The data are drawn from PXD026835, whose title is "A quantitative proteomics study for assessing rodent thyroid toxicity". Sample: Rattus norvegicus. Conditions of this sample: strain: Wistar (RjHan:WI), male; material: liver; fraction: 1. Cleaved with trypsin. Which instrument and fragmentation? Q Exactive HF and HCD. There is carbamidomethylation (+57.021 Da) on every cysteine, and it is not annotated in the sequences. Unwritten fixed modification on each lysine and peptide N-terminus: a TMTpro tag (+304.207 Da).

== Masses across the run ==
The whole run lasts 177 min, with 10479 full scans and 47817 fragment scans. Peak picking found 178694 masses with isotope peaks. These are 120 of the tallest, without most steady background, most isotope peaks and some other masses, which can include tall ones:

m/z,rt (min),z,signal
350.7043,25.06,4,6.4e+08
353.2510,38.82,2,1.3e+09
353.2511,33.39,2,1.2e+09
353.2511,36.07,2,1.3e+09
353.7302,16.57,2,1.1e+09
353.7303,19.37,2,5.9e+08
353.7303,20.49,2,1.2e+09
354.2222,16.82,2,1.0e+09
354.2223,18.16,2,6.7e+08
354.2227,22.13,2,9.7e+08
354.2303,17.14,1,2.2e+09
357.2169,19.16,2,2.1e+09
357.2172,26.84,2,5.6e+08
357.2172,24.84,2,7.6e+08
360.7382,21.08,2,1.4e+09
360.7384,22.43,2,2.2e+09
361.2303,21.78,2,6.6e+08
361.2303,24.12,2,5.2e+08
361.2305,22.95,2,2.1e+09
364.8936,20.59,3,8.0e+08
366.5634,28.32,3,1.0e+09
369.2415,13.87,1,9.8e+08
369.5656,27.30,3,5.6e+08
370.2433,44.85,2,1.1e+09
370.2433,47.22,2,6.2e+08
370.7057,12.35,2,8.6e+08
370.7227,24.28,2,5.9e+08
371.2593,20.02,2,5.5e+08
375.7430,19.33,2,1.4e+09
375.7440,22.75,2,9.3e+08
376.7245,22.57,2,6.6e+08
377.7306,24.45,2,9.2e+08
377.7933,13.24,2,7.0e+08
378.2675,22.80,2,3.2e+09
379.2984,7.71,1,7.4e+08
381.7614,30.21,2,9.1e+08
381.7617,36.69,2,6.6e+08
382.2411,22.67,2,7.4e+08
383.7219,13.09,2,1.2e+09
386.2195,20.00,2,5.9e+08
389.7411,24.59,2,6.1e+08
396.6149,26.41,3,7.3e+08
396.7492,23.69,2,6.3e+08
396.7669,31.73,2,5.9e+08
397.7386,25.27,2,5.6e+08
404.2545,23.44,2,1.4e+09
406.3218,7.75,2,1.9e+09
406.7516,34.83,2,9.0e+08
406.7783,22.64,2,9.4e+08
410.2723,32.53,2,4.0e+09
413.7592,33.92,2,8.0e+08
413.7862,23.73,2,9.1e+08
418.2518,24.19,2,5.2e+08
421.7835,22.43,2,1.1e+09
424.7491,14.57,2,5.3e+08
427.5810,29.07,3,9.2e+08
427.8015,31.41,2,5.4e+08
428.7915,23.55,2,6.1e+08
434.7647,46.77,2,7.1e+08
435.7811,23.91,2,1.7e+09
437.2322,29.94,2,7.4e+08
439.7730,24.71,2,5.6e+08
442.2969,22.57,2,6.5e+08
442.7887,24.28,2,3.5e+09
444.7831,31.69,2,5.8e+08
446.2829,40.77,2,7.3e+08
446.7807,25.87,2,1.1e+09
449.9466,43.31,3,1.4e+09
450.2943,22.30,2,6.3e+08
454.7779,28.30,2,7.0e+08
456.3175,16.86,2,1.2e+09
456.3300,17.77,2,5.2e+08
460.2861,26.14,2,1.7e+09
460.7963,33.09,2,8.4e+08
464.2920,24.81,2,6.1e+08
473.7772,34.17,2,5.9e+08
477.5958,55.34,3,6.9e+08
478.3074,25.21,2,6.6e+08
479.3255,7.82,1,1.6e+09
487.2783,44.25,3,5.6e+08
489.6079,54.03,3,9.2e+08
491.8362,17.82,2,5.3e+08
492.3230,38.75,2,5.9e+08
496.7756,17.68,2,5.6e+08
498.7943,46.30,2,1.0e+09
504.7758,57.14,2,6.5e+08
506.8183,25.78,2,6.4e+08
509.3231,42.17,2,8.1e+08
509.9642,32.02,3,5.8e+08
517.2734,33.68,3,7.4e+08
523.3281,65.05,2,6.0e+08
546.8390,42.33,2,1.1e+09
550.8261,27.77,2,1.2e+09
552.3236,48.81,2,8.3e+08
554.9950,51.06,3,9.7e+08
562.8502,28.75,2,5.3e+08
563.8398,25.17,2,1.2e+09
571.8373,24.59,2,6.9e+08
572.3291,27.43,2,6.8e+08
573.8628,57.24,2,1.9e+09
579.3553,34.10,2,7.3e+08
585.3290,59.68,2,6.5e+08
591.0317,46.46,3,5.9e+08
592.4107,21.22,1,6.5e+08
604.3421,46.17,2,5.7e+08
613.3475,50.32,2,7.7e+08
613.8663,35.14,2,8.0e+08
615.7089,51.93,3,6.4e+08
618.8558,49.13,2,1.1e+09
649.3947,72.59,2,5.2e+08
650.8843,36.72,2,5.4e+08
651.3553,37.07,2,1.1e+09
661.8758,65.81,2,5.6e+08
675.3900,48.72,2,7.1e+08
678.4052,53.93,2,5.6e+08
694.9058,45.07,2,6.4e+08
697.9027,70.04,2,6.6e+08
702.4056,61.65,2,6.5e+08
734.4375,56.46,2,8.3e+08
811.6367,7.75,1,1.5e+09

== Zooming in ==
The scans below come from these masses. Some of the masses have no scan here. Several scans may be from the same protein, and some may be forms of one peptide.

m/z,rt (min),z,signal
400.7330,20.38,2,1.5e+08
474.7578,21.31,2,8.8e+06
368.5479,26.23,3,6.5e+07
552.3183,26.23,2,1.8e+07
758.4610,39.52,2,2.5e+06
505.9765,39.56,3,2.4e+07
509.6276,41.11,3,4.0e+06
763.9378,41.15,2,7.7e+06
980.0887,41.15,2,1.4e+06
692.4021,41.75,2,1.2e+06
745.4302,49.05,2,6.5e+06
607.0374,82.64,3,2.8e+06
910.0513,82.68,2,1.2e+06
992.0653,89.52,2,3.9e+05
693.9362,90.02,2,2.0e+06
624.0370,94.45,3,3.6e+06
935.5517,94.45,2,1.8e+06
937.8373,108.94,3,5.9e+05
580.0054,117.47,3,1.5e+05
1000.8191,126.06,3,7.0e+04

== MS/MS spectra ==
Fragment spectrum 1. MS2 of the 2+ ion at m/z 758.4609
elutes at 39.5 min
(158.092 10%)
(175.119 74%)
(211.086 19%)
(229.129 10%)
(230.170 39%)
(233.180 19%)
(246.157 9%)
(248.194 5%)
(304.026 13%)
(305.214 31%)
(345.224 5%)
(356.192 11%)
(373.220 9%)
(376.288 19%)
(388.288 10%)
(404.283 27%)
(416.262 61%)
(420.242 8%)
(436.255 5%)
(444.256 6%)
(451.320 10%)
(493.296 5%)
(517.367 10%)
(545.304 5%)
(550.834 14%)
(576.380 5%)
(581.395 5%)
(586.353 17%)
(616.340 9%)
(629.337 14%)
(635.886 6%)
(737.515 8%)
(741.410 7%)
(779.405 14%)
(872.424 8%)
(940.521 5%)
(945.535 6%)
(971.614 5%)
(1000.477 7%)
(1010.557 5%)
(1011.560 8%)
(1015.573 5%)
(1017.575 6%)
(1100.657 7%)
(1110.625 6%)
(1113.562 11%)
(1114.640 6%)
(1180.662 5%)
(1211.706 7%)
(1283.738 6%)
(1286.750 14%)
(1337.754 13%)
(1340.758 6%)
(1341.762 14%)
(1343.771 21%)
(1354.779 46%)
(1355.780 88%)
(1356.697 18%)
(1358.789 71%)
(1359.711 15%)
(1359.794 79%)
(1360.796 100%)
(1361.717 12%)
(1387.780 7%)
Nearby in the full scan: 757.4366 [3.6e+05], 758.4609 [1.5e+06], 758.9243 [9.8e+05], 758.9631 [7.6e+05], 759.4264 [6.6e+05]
Likeliest peptide: KYAEAVAR
Reliability: 99%
Interpreted peaks: [(158.092, "y1-NH3"), (175.119, "y1"), (229.129, "y2-NH3"), (246.157, "y2"), (305.214, "whole tag"), (345.224, "y3"), (416.262, "y4"), (545.304, "y5"), (550.834, "b4²⁺"), (586.353, "b5²⁺"), (616.340, "y6"), (635.886, "b6²⁺"), (737.515, "b1"), (779.405, "y7"), (971.614, "b3"), (1100.657, "b4")]

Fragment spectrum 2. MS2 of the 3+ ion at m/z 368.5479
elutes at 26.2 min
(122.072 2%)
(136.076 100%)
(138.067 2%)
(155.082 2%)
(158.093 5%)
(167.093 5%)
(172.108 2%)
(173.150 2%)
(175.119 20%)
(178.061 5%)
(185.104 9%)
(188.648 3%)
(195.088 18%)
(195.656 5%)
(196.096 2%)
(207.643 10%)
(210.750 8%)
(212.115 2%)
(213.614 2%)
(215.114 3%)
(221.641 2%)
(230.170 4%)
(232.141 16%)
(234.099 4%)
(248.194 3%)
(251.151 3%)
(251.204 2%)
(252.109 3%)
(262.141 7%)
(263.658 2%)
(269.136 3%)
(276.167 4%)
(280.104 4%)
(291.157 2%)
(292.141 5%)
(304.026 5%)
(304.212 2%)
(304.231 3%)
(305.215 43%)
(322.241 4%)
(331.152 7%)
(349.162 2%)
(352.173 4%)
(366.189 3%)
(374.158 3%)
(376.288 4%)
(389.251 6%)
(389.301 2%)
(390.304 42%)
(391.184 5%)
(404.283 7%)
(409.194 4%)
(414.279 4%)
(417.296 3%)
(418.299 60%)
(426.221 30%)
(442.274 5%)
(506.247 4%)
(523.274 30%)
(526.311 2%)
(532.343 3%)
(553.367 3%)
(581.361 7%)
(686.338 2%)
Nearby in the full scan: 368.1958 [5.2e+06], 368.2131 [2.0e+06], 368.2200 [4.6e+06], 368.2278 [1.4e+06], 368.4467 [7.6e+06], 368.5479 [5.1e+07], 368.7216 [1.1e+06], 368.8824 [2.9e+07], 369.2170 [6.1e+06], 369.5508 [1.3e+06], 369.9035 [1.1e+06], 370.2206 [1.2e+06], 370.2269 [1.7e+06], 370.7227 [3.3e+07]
Likeliest peptide: IYPGHGR
Reliability: 99%
Interpreted peaks: [(136.076, "immonium Y"), (155.082, "PG internal"), (158.093, "y1-NH3"), (167.093, "GH-CO internal"), (175.119, "y1"), (185.104, "y3²⁺"), (195.088, "GH internal"), (213.614, "y4²⁺"), (215.114, "y2-NH3"), (232.141, "y2"), (252.109, "GHG internal"), (262.141, "y5²⁺"), (292.141, "PGH internal"), (305.215, "whole tag"), (349.162, "PGHG internal"), (352.173, "y3-NH3"), (390.304, "a1"), (409.194, "y4-NH3"), (418.299, "b1"), (426.221, "y4"), (506.247, "y5-NH3"), (523.274, "y5"), (553.367, "a2"), (581.361, "b2"), (686.338, "y6")]

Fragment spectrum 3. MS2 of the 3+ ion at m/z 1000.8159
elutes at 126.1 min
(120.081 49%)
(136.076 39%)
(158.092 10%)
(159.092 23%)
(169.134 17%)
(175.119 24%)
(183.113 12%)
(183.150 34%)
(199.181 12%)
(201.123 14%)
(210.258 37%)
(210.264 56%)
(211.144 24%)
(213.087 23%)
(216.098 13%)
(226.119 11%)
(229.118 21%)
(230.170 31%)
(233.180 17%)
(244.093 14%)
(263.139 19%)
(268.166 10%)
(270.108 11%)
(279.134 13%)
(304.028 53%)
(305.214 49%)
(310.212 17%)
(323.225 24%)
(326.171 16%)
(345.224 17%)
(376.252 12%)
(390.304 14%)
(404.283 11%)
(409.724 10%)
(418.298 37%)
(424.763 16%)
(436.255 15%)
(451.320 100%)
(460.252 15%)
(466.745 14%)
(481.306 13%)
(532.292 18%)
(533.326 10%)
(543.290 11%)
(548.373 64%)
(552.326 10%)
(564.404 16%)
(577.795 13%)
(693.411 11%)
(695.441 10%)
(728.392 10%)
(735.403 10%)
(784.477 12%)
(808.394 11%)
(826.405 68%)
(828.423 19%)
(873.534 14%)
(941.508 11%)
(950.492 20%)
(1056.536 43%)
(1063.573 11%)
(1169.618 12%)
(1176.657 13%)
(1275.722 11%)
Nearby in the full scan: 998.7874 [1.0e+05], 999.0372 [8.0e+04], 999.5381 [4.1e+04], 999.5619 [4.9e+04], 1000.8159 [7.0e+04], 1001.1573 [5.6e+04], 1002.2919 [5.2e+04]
Likeliest peptide: unidentified

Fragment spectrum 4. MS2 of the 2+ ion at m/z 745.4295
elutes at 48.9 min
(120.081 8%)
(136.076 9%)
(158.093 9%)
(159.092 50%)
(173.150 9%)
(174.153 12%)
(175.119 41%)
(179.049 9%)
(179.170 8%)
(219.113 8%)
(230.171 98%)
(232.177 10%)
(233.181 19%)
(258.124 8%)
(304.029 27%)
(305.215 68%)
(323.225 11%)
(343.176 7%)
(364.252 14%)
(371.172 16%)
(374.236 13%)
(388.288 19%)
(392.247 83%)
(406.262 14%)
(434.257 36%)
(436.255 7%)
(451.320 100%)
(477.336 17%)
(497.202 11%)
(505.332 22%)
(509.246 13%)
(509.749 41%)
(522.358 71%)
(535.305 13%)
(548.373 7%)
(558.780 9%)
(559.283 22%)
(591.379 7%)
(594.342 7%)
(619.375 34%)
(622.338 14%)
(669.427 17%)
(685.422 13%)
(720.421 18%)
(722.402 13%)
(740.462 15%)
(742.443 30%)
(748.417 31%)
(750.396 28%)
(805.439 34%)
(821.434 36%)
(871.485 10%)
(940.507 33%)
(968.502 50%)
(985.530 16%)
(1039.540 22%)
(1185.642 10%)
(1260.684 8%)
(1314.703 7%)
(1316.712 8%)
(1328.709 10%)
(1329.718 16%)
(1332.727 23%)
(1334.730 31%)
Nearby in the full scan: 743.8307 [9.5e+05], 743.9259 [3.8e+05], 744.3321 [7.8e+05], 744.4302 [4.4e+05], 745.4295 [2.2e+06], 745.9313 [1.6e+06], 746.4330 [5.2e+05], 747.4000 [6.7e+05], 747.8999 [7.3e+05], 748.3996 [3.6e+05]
Likeliest peptide: ETSQAFAK
Reliability: 99%
Interpreted peaks: [(120.081, "immonium F"), (305.215, "whole tag"), (406.262, "a1"), (434.257, "b1"), (451.320, "y1"), (505.332, "y2-NH3"), (522.358, "y2"), (535.305, "b2"), (594.342, "a3"), (622.338, "b3"), (669.427, "y3"), (722.402, "a4"), (740.462, "y4"), (750.396, "b4"), (821.434, "b5"), (940.507, "a6"), (968.502, "b6"), (1039.540, "b7")]

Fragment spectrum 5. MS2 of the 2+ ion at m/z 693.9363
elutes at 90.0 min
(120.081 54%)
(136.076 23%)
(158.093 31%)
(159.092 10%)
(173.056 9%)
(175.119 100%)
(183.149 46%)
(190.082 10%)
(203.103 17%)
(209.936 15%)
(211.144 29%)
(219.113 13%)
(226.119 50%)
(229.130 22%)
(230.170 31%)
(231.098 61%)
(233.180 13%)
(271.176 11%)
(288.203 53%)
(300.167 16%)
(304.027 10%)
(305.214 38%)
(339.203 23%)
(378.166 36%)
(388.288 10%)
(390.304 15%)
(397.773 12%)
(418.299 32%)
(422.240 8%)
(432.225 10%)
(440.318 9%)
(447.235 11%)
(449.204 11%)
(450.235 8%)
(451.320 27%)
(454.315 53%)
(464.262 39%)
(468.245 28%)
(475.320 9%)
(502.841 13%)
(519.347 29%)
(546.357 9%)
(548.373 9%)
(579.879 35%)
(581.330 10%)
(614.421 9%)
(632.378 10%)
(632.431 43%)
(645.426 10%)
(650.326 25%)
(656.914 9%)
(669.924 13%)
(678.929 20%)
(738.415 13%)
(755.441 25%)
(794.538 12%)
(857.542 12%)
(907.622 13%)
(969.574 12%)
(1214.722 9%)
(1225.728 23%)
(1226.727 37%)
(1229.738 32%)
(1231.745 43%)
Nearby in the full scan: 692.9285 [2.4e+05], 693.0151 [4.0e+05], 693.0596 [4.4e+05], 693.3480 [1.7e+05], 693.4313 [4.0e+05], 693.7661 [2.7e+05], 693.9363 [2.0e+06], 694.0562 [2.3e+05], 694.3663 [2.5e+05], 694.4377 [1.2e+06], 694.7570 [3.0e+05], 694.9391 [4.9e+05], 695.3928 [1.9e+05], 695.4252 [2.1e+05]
Likeliest peptide: LTLPQLEIR
Reliability: 99%
Interpreted peaks: [(158.093, "y1-NH3"), (175.119, "y1"), (271.176, "y2-NH3"), (288.203, "y2"), (305.214, "whole tag"), (339.203, "LPQ internal"), (390.304, "a1"), (418.299, "b1"), (468.245, "PQLE internal"), (519.347, "b2"), (581.330, "PQLEI internal"), (614.421, "b3-H2O"), (632.431, "b3"), (738.415, "y6-NH3"), (755.441, "y6"), (857.542, "b5"), (969.574, "y8")]

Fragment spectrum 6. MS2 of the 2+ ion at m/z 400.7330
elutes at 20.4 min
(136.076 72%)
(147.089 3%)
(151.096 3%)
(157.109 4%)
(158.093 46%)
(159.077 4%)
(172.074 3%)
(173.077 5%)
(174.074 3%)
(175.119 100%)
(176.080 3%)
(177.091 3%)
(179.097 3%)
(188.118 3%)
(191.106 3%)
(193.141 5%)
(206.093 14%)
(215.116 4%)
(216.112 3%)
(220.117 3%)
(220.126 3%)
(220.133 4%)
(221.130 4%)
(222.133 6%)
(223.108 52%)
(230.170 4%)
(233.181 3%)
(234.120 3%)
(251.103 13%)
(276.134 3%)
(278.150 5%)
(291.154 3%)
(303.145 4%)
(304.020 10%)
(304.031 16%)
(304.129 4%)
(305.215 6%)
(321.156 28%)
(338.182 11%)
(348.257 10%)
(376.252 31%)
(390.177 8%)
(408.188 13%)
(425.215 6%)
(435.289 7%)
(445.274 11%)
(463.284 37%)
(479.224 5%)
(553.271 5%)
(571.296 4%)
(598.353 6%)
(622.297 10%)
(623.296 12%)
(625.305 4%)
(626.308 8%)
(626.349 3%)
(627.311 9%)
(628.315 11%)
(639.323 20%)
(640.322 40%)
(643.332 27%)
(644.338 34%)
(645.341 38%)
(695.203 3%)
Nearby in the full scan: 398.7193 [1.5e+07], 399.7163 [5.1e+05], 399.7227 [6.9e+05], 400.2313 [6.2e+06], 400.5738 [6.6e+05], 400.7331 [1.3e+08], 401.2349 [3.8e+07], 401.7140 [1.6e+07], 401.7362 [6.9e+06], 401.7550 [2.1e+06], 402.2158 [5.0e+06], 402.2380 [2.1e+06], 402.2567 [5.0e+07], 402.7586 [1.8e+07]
Likeliest peptide: no peptide assigned

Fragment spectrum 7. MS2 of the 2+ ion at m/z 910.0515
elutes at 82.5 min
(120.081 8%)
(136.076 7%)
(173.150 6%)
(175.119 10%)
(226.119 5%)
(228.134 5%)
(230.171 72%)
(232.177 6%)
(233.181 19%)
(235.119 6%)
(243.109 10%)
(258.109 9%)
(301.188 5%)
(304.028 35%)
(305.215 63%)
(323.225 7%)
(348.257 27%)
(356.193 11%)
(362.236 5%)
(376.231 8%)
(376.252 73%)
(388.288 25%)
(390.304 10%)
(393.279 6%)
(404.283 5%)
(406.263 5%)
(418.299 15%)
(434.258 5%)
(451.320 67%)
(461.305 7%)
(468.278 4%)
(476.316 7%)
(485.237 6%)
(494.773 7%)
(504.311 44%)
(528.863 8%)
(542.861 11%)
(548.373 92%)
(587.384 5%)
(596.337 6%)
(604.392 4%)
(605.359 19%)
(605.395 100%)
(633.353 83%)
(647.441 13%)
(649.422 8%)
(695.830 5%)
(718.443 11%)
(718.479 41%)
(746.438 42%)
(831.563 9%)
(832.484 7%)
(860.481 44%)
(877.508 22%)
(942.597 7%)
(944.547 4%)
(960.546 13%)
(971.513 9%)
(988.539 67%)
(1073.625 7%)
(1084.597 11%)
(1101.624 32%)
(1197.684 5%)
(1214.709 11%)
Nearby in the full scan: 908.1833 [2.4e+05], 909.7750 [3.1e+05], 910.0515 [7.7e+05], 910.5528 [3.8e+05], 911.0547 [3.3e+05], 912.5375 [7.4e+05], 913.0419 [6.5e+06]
Likeliest peptide: AQELNQLLGPK
Reliability: 99%
Interpreted peaks: [(228.134, "LN internal"), (243.109, "NQ internal"), (258.109, "QE internal"), (305.215, "whole tag"), (348.257, "a1"), (356.193, "LNQ internal"), (376.252, "b1"), (451.320, "y1"), (476.316, "a2"), (485.237, "QELN internal"), (504.311, "b2"), (548.373, "y2"), (587.384, "y3-H2O"), (605.359, "a3"), (605.395, "y3"), (633.353, "b3"), (718.443, "a4"), (718.479, "y4"), (746.438, "b4"), (831.563, "y5"), (832.484, "a5"), (860.481, "b5"), (942.597, "y6-NH3"), (960.546, "a6"), (971.513, "b6-NH3"), (988.539, "b6"), (1073.625, "a7"), (1084.597, "b7-NH3"), (1101.624, "b7"), (1197.684, "b8-NH3"), (1214.709, "b8")]

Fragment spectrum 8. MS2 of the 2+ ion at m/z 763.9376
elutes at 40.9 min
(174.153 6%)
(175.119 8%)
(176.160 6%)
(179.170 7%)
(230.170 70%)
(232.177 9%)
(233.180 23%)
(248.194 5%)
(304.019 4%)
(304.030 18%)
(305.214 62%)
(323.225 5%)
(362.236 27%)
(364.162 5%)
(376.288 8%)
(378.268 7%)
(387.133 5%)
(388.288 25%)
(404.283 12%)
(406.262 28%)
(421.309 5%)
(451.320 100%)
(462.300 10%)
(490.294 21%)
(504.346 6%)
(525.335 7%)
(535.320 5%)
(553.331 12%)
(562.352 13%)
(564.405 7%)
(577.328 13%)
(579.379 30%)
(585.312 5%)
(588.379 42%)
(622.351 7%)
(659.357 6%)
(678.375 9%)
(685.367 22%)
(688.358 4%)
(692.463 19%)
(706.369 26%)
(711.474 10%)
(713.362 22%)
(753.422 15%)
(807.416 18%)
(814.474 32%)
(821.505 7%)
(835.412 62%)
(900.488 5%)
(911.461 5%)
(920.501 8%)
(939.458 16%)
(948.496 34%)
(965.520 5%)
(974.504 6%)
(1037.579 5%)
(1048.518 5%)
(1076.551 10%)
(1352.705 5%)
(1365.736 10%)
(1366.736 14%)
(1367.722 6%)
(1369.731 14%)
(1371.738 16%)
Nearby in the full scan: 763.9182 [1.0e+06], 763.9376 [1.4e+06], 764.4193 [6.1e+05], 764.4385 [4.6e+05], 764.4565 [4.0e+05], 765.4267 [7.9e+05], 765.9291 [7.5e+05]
Likeliest peptide: GQSEEIQK
Reliability: 99%
Interpreted peaks: [(305.214, "whole tag"), (362.236, "b1"), (451.320, "y1"), (462.300, "a2"), (490.294, "b2"), (562.352, "y2-NH3"), (577.328, "b3"), (579.379, "y2"), (678.375, "a4"), (688.358, "b4-H2O"), (692.463, "y3"), (706.369, "b4"), (807.416, "a5"), (821.505, "y4"), (835.412, "b5"), (920.501, "a6"), (948.496, "b6"), (1037.579, "y6"), (1076.551, "b7")]
Probable second peptide in the scan: TFCPEHK/2 at m/z 763.92, with b2 553.331, y2 588.379, b3 713.362, y4 814.474, b5 939.458, y5 974.504

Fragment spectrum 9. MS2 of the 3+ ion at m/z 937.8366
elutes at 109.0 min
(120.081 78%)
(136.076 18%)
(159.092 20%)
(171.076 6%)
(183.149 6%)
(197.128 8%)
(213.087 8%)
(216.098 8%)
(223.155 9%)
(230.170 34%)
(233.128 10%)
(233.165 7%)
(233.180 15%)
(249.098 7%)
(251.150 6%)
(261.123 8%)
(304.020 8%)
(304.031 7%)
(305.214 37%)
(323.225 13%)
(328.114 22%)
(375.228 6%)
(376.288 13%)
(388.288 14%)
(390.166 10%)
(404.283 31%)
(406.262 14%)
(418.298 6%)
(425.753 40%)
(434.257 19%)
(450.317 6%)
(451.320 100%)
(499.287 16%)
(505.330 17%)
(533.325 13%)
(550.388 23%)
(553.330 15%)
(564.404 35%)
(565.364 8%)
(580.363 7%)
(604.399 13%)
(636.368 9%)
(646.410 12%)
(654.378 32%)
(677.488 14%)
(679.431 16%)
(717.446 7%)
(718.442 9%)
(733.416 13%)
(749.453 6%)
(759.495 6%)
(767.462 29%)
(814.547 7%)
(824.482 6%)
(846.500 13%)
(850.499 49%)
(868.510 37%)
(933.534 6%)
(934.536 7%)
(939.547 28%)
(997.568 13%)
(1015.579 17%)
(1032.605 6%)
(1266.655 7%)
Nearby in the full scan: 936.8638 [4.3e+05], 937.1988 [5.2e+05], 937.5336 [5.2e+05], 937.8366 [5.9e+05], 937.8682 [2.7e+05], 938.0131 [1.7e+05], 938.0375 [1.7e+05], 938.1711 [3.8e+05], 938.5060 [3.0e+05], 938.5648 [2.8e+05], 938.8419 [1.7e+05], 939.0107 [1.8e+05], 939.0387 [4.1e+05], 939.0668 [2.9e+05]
Likeliest peptide: TFTLTFLGSTATPDDPYEVK
Reliability: 99%
Interpreted peaks: [(120.081, "immonium F"), (136.076, "immonium Y"), (213.087, "PD internal"), (233.128, "PY-CO internal"), (261.123, "PY internal"), (305.214, "whole tag"), (328.114, "PDD internal"), (390.166, "PYE internal"), (406.262, "b1"), (451.320, "y1"), (550.388, "y2"), (553.330, "b2"), (636.368, "b3-H2O"), (654.378, "b3"), (679.431, "y3"), (749.453, "b4-H2O"), (767.462, "b4"), (824.482, "y4-H2O"), (850.499, "b5-H2O"), (868.510, "b5"), (939.547, "y5"), (997.568, "b6-H2O"), (1015.579, "b6"), (1266.655, "y8")]

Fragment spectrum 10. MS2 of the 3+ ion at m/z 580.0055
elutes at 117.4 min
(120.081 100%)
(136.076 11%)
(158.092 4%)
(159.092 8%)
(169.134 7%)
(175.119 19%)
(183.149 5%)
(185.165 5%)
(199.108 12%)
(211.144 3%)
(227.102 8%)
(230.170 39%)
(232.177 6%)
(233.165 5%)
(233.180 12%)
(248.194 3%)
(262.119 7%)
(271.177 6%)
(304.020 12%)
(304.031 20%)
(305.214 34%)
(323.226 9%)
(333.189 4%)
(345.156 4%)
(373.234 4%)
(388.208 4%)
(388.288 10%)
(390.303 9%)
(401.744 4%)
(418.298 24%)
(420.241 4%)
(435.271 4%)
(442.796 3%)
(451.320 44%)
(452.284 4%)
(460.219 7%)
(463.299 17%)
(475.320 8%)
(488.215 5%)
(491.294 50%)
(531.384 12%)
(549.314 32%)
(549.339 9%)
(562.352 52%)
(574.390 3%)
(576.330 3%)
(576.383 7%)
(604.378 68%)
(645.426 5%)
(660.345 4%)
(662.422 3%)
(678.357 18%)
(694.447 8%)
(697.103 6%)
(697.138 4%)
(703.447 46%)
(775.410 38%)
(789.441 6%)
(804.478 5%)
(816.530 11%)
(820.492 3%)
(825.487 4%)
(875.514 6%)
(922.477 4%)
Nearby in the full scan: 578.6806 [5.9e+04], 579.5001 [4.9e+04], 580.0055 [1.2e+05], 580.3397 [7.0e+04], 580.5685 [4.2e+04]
Likeliest peptide: WIVLFPEGGFLR
Reliability: 99%
Interpreted peaks: [(120.081, "immonium F"), (158.092, "y1-NH3"), (159.092, "immonium W"), (175.119, "y1"), (199.108, "PE-CO internal"), (227.102, "PE internal"), (262.119, "GGF internal"), (271.177, "y2-NH3"), (305.214, "whole tag"), (388.208, "y7²⁺"), (435.271, "y3"), (463.299, "a1"), (488.215, "PEGGF internal"), (491.294, "b1"), (549.314, "y5"), (576.383, "a2"), (604.378, "b2"), (660.345, "y6-H2O"), (678.357, "y6"), (703.447, "b3"), (775.410, "y7"), (816.530, "b4"), (922.477, "y8")]

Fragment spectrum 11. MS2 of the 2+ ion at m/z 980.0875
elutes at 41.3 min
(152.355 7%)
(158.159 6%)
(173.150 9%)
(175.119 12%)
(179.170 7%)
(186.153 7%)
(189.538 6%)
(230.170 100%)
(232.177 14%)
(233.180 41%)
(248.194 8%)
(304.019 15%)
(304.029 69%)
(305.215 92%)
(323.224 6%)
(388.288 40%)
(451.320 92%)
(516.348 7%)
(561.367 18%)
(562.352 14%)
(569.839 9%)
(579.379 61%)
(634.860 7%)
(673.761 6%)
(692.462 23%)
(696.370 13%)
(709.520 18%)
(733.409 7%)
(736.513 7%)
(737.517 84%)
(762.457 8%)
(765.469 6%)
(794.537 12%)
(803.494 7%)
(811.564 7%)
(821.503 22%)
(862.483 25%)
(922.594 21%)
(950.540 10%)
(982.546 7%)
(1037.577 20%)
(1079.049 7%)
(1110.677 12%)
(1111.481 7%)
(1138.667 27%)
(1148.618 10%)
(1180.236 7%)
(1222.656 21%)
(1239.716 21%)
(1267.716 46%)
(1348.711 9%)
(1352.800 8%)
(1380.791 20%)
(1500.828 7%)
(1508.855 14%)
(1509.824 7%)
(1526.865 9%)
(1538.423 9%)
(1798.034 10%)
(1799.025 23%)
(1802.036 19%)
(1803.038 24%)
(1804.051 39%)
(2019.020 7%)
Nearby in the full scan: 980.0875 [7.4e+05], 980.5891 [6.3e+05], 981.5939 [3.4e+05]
Compared with scan 8, the neutral mass is about 432.30 Da heavier. Recurring here: scan 8's y1, y2, y3, y4 and y6. Shifted by that mass: that scan's b1 to 794.537 (b2 here), b2 to 922.594 (b3 here), b4 to 1138.667 (b5 here), b5 to 1267.716 (b6 here), b6 to 1380.791 (b7 here).
Likeliest peptide: KGQSEEIQK
Reliability: 99%
Interpreted peaks: [(305.215, "whole tag"), (451.320, "y1"), (561.367, "y2-H2O"), (562.352, "y2-NH3"), (569.839, "b5²⁺"), (579.379, "y2"), (692.462, "y3"), (709.520, "a1"), (737.517, "b1"), (794.537, "b2"), (803.494, "y4-H2O"), (821.503, "y4"), (922.594, "b3"), (950.540, "y5"), (1037.577, "y6"), (1110.677, "a5"), (1138.667, "b5"), (1148.618, "y7-NH3"), (1222.656, "y8"), (1239.716, "a6"), (1267.716, "b6"), (1352.800, "a7"), (1380.791, "b7"), (1508.855, "b8")]

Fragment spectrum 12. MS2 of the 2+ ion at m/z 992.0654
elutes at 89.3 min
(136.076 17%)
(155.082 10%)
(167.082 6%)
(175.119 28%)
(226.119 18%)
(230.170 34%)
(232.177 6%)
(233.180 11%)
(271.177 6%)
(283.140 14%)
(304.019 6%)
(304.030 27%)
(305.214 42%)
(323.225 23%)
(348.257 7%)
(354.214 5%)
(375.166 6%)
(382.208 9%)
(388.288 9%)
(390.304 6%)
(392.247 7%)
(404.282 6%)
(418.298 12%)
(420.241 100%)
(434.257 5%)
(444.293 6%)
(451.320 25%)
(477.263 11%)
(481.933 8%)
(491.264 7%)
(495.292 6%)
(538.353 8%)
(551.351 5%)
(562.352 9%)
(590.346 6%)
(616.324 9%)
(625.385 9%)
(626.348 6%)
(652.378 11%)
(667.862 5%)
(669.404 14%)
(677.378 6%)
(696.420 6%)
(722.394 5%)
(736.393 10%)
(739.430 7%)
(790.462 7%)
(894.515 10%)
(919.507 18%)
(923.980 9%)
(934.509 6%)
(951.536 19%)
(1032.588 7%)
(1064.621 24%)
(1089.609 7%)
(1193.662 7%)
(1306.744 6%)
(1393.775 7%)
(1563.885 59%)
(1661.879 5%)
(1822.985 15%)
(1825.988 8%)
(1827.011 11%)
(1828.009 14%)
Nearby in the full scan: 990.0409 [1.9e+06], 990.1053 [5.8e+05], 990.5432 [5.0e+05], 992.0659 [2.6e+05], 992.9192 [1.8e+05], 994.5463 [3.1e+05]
Likeliest peptide: N[+0.9840]GISLELGPQPQGVLR
Reliability: 99%
Interpreted peaks: [(155.082, "GP internal"), (175.119, "y1"), (226.119, "PQ internal"), (271.177, "y2-NH3"), (283.140, "GPQ internal"), (305.214, "whole tag"), (382.208, "PQGV internal"), (392.247, "a1"), (420.241, "b1"), (444.293, "y4"), (477.263, "b2"), (495.292, "PQGVL internal"), (562.352, "a3"), (590.346, "b3"), (652.378, "y6-NH3"), (669.404, "y6"), (677.378, "b4"), (790.462, "b5"), (894.515, "y8"), (919.507, "b6"), (934.509, "y9-NH3"), (951.536, "y9"), (1032.588, "b7"), (1064.621, "y10"), (1089.609, "b8"), (1193.662, "y11"), (1306.744, "y12"), (1393.775, "y13"), (1563.885, "y15")]

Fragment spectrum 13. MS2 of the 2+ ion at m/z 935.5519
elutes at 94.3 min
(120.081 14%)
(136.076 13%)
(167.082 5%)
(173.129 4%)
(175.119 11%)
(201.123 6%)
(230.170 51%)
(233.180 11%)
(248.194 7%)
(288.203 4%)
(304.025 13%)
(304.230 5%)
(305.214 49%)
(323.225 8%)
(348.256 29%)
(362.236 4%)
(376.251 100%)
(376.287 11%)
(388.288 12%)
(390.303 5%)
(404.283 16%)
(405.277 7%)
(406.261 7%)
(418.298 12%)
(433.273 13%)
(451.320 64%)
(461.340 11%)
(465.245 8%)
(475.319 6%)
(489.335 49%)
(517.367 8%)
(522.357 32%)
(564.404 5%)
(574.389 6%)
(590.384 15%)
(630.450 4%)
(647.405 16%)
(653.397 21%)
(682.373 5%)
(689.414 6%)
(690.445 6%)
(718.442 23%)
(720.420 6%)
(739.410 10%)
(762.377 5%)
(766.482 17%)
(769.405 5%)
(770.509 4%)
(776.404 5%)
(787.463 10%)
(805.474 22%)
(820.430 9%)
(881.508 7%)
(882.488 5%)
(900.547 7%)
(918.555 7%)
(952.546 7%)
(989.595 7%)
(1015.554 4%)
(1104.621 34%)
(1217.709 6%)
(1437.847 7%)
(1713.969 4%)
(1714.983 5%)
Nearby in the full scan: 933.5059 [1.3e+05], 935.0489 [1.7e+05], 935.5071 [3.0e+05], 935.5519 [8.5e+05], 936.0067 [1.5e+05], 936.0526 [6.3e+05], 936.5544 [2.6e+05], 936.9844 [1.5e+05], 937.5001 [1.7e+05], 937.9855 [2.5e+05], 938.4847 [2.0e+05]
Likeliest peptide: AITGASLADIMAK
Reliability: 99%
Interpreted peaks: [(173.129, "SL-CO internal"), (201.123, "SL internal"), (305.214, "whole tag"), (348.256, "a1"), (376.251, "b1"), (451.320, "y1"), (461.340, "a2"), (489.335, "b2"), (522.357, "y2"), (590.384, "b3"), (647.405, "b4"), (653.397, "y3"), (690.445, "a5"), (718.442, "b5"), (739.410, "y12-NH3²⁺"), (766.482, "y4"), (787.463, "b6-H2O"), (805.474, "b6"), (881.508, "y5"), (900.547, "b7-H2O"), (918.555, "b7"), (952.546, "y6"), (989.595, "b8"), (1104.621, "b9"), (1217.709, "b10")]

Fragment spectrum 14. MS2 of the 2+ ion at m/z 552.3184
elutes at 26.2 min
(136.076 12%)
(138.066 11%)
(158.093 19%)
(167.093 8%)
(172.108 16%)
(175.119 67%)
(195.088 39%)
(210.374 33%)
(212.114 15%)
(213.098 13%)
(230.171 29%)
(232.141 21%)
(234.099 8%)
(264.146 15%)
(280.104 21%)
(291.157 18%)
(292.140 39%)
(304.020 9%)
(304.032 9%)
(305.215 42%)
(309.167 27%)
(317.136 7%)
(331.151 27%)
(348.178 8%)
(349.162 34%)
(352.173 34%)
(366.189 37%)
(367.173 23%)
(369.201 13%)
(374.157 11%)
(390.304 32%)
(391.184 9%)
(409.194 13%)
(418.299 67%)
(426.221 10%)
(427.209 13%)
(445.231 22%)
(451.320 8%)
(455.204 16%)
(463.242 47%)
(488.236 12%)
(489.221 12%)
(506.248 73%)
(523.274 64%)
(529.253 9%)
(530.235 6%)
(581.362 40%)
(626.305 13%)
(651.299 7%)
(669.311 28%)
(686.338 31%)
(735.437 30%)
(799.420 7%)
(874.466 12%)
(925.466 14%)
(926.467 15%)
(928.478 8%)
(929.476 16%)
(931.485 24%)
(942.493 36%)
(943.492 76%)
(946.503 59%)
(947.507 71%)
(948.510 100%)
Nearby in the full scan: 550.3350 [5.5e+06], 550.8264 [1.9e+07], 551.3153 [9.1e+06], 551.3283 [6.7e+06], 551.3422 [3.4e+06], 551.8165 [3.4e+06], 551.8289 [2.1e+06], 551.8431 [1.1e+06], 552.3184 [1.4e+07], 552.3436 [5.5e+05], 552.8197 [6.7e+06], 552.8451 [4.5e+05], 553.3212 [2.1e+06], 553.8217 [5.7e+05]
The same neutral mass as scan 2, at another charge and at about the same time. Shared peaks include scan 2's b1, b2, y1, y2, y4, y5 and y6.
Likeliest peptide: IYPGHGR
Reliability: 99%
Interpreted peaks: [(136.076, "immonium Y"), (158.093, "y1-NH3"), (175.119, "y1"), (232.141, "y2"), (292.140, "PGH internal"), (305.215, "whole tag"), (349.162, "PGHG internal"), (352.173, "y3-NH3"), (369.201, "y3"), (390.304, "a1"), (409.194, "y4-NH3"), (418.299, "b1"), (426.221, "y4"), (455.204, "YPGH internal"), (506.248, "y5-NH3"), (523.274, "y5"), (581.362, "b2"), (669.311, "y6-NH3"), (686.338, "y6"), (735.437, "b4")]

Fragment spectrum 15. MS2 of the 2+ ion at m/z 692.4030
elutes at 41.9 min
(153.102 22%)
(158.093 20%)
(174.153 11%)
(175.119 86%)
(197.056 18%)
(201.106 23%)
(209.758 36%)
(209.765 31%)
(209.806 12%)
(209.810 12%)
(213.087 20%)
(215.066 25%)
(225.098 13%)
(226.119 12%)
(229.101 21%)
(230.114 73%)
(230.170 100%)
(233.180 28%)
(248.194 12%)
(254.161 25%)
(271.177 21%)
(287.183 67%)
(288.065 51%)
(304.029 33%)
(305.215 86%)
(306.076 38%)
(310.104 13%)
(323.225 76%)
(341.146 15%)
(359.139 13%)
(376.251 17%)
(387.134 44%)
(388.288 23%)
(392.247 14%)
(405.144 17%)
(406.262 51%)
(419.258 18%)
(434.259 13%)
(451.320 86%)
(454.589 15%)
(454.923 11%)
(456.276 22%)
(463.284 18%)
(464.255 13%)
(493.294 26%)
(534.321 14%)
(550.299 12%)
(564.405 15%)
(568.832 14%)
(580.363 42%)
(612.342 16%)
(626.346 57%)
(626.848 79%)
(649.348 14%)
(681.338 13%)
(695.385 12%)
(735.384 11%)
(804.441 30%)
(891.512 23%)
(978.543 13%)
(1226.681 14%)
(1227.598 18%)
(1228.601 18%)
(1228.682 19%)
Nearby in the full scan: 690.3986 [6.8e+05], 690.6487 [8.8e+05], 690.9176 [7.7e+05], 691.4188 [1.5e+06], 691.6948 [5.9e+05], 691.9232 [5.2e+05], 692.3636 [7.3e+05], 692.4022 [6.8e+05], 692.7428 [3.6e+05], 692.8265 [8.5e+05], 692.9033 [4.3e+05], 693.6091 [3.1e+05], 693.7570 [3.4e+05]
Likeliest peptide: TSPVDEK
Reliability: 95%
Interpreted peaks: [(305.215, "whole tag"), (406.262, "b1"), (451.320, "y1"), (493.294, "b2"), (580.363, "y2"), (695.385, "y3"), (804.441, "b5"), (891.512, "y5"), (978.543, "y6")]

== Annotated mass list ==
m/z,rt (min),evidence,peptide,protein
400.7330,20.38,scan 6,unassigned,-
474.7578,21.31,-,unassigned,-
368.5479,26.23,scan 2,IYPGHGR,Rpl24
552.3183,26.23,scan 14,IYPGHGR,Rpl24
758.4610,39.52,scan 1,KYAEAVAR,Pgk1
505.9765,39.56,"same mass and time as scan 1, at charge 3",KYAEAVAR,Pgk1
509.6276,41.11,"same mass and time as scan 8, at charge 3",GQSEEIQK,Rpl24
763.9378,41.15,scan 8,GQSEEIQK,Rpl24
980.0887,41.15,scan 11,KGQSEEIQK,Rpl24
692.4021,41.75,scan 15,TSPVDEK,Agt
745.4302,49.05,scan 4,ETSQAFAK,Lpgat1
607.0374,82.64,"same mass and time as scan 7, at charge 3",AQELNQLLGPK,Acy3
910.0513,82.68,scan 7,AQELNQLLGPK,Acy3
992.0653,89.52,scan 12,N[+0.9840]GISLELGPQPQGVLR,Acy3
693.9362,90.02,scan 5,LTLPQLEIR,Agt
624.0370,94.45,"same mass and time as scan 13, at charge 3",AITGASLADIMAK,Rpl24
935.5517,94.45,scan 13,AITGASLADIMAK,Rpl24
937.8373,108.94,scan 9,TFTLTFLGSTATPDDPYEVK,Acy3
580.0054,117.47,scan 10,WIVLFPEGGFLR,Lpgat1
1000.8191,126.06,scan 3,unassigned,-

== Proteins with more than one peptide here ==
- Scans 2, 8, 11, 13 and 14: 4 peptides of Large ribosomal subunit protein eL24 (Rpl24, P83732). These scans cover residues 13-19, 61-69 and 81-93 of its 157 residues.
- Scans 4 and 10: 2 peptides of Lysophosphatidylglycerol acyltransferase 1 (Lpgat1, F1LTX8). These scans cover residues 215-226 and 230-237 of its 450 residues.
- Scans 5 and 15: 2 peptides of Angiotensinogen (Agt, P01015). These scans cover residues 67-73 and 370-378 of its 477 residues.
- Scans 7, 9 and 12: 3 peptides of N-acyl-aromatic-L-amino acid amidohydrolase (carboxylate-forming) (Acy3, Q5M876). These scans cover residues 72-91, 93-103 and 173-188 of its 319 residues.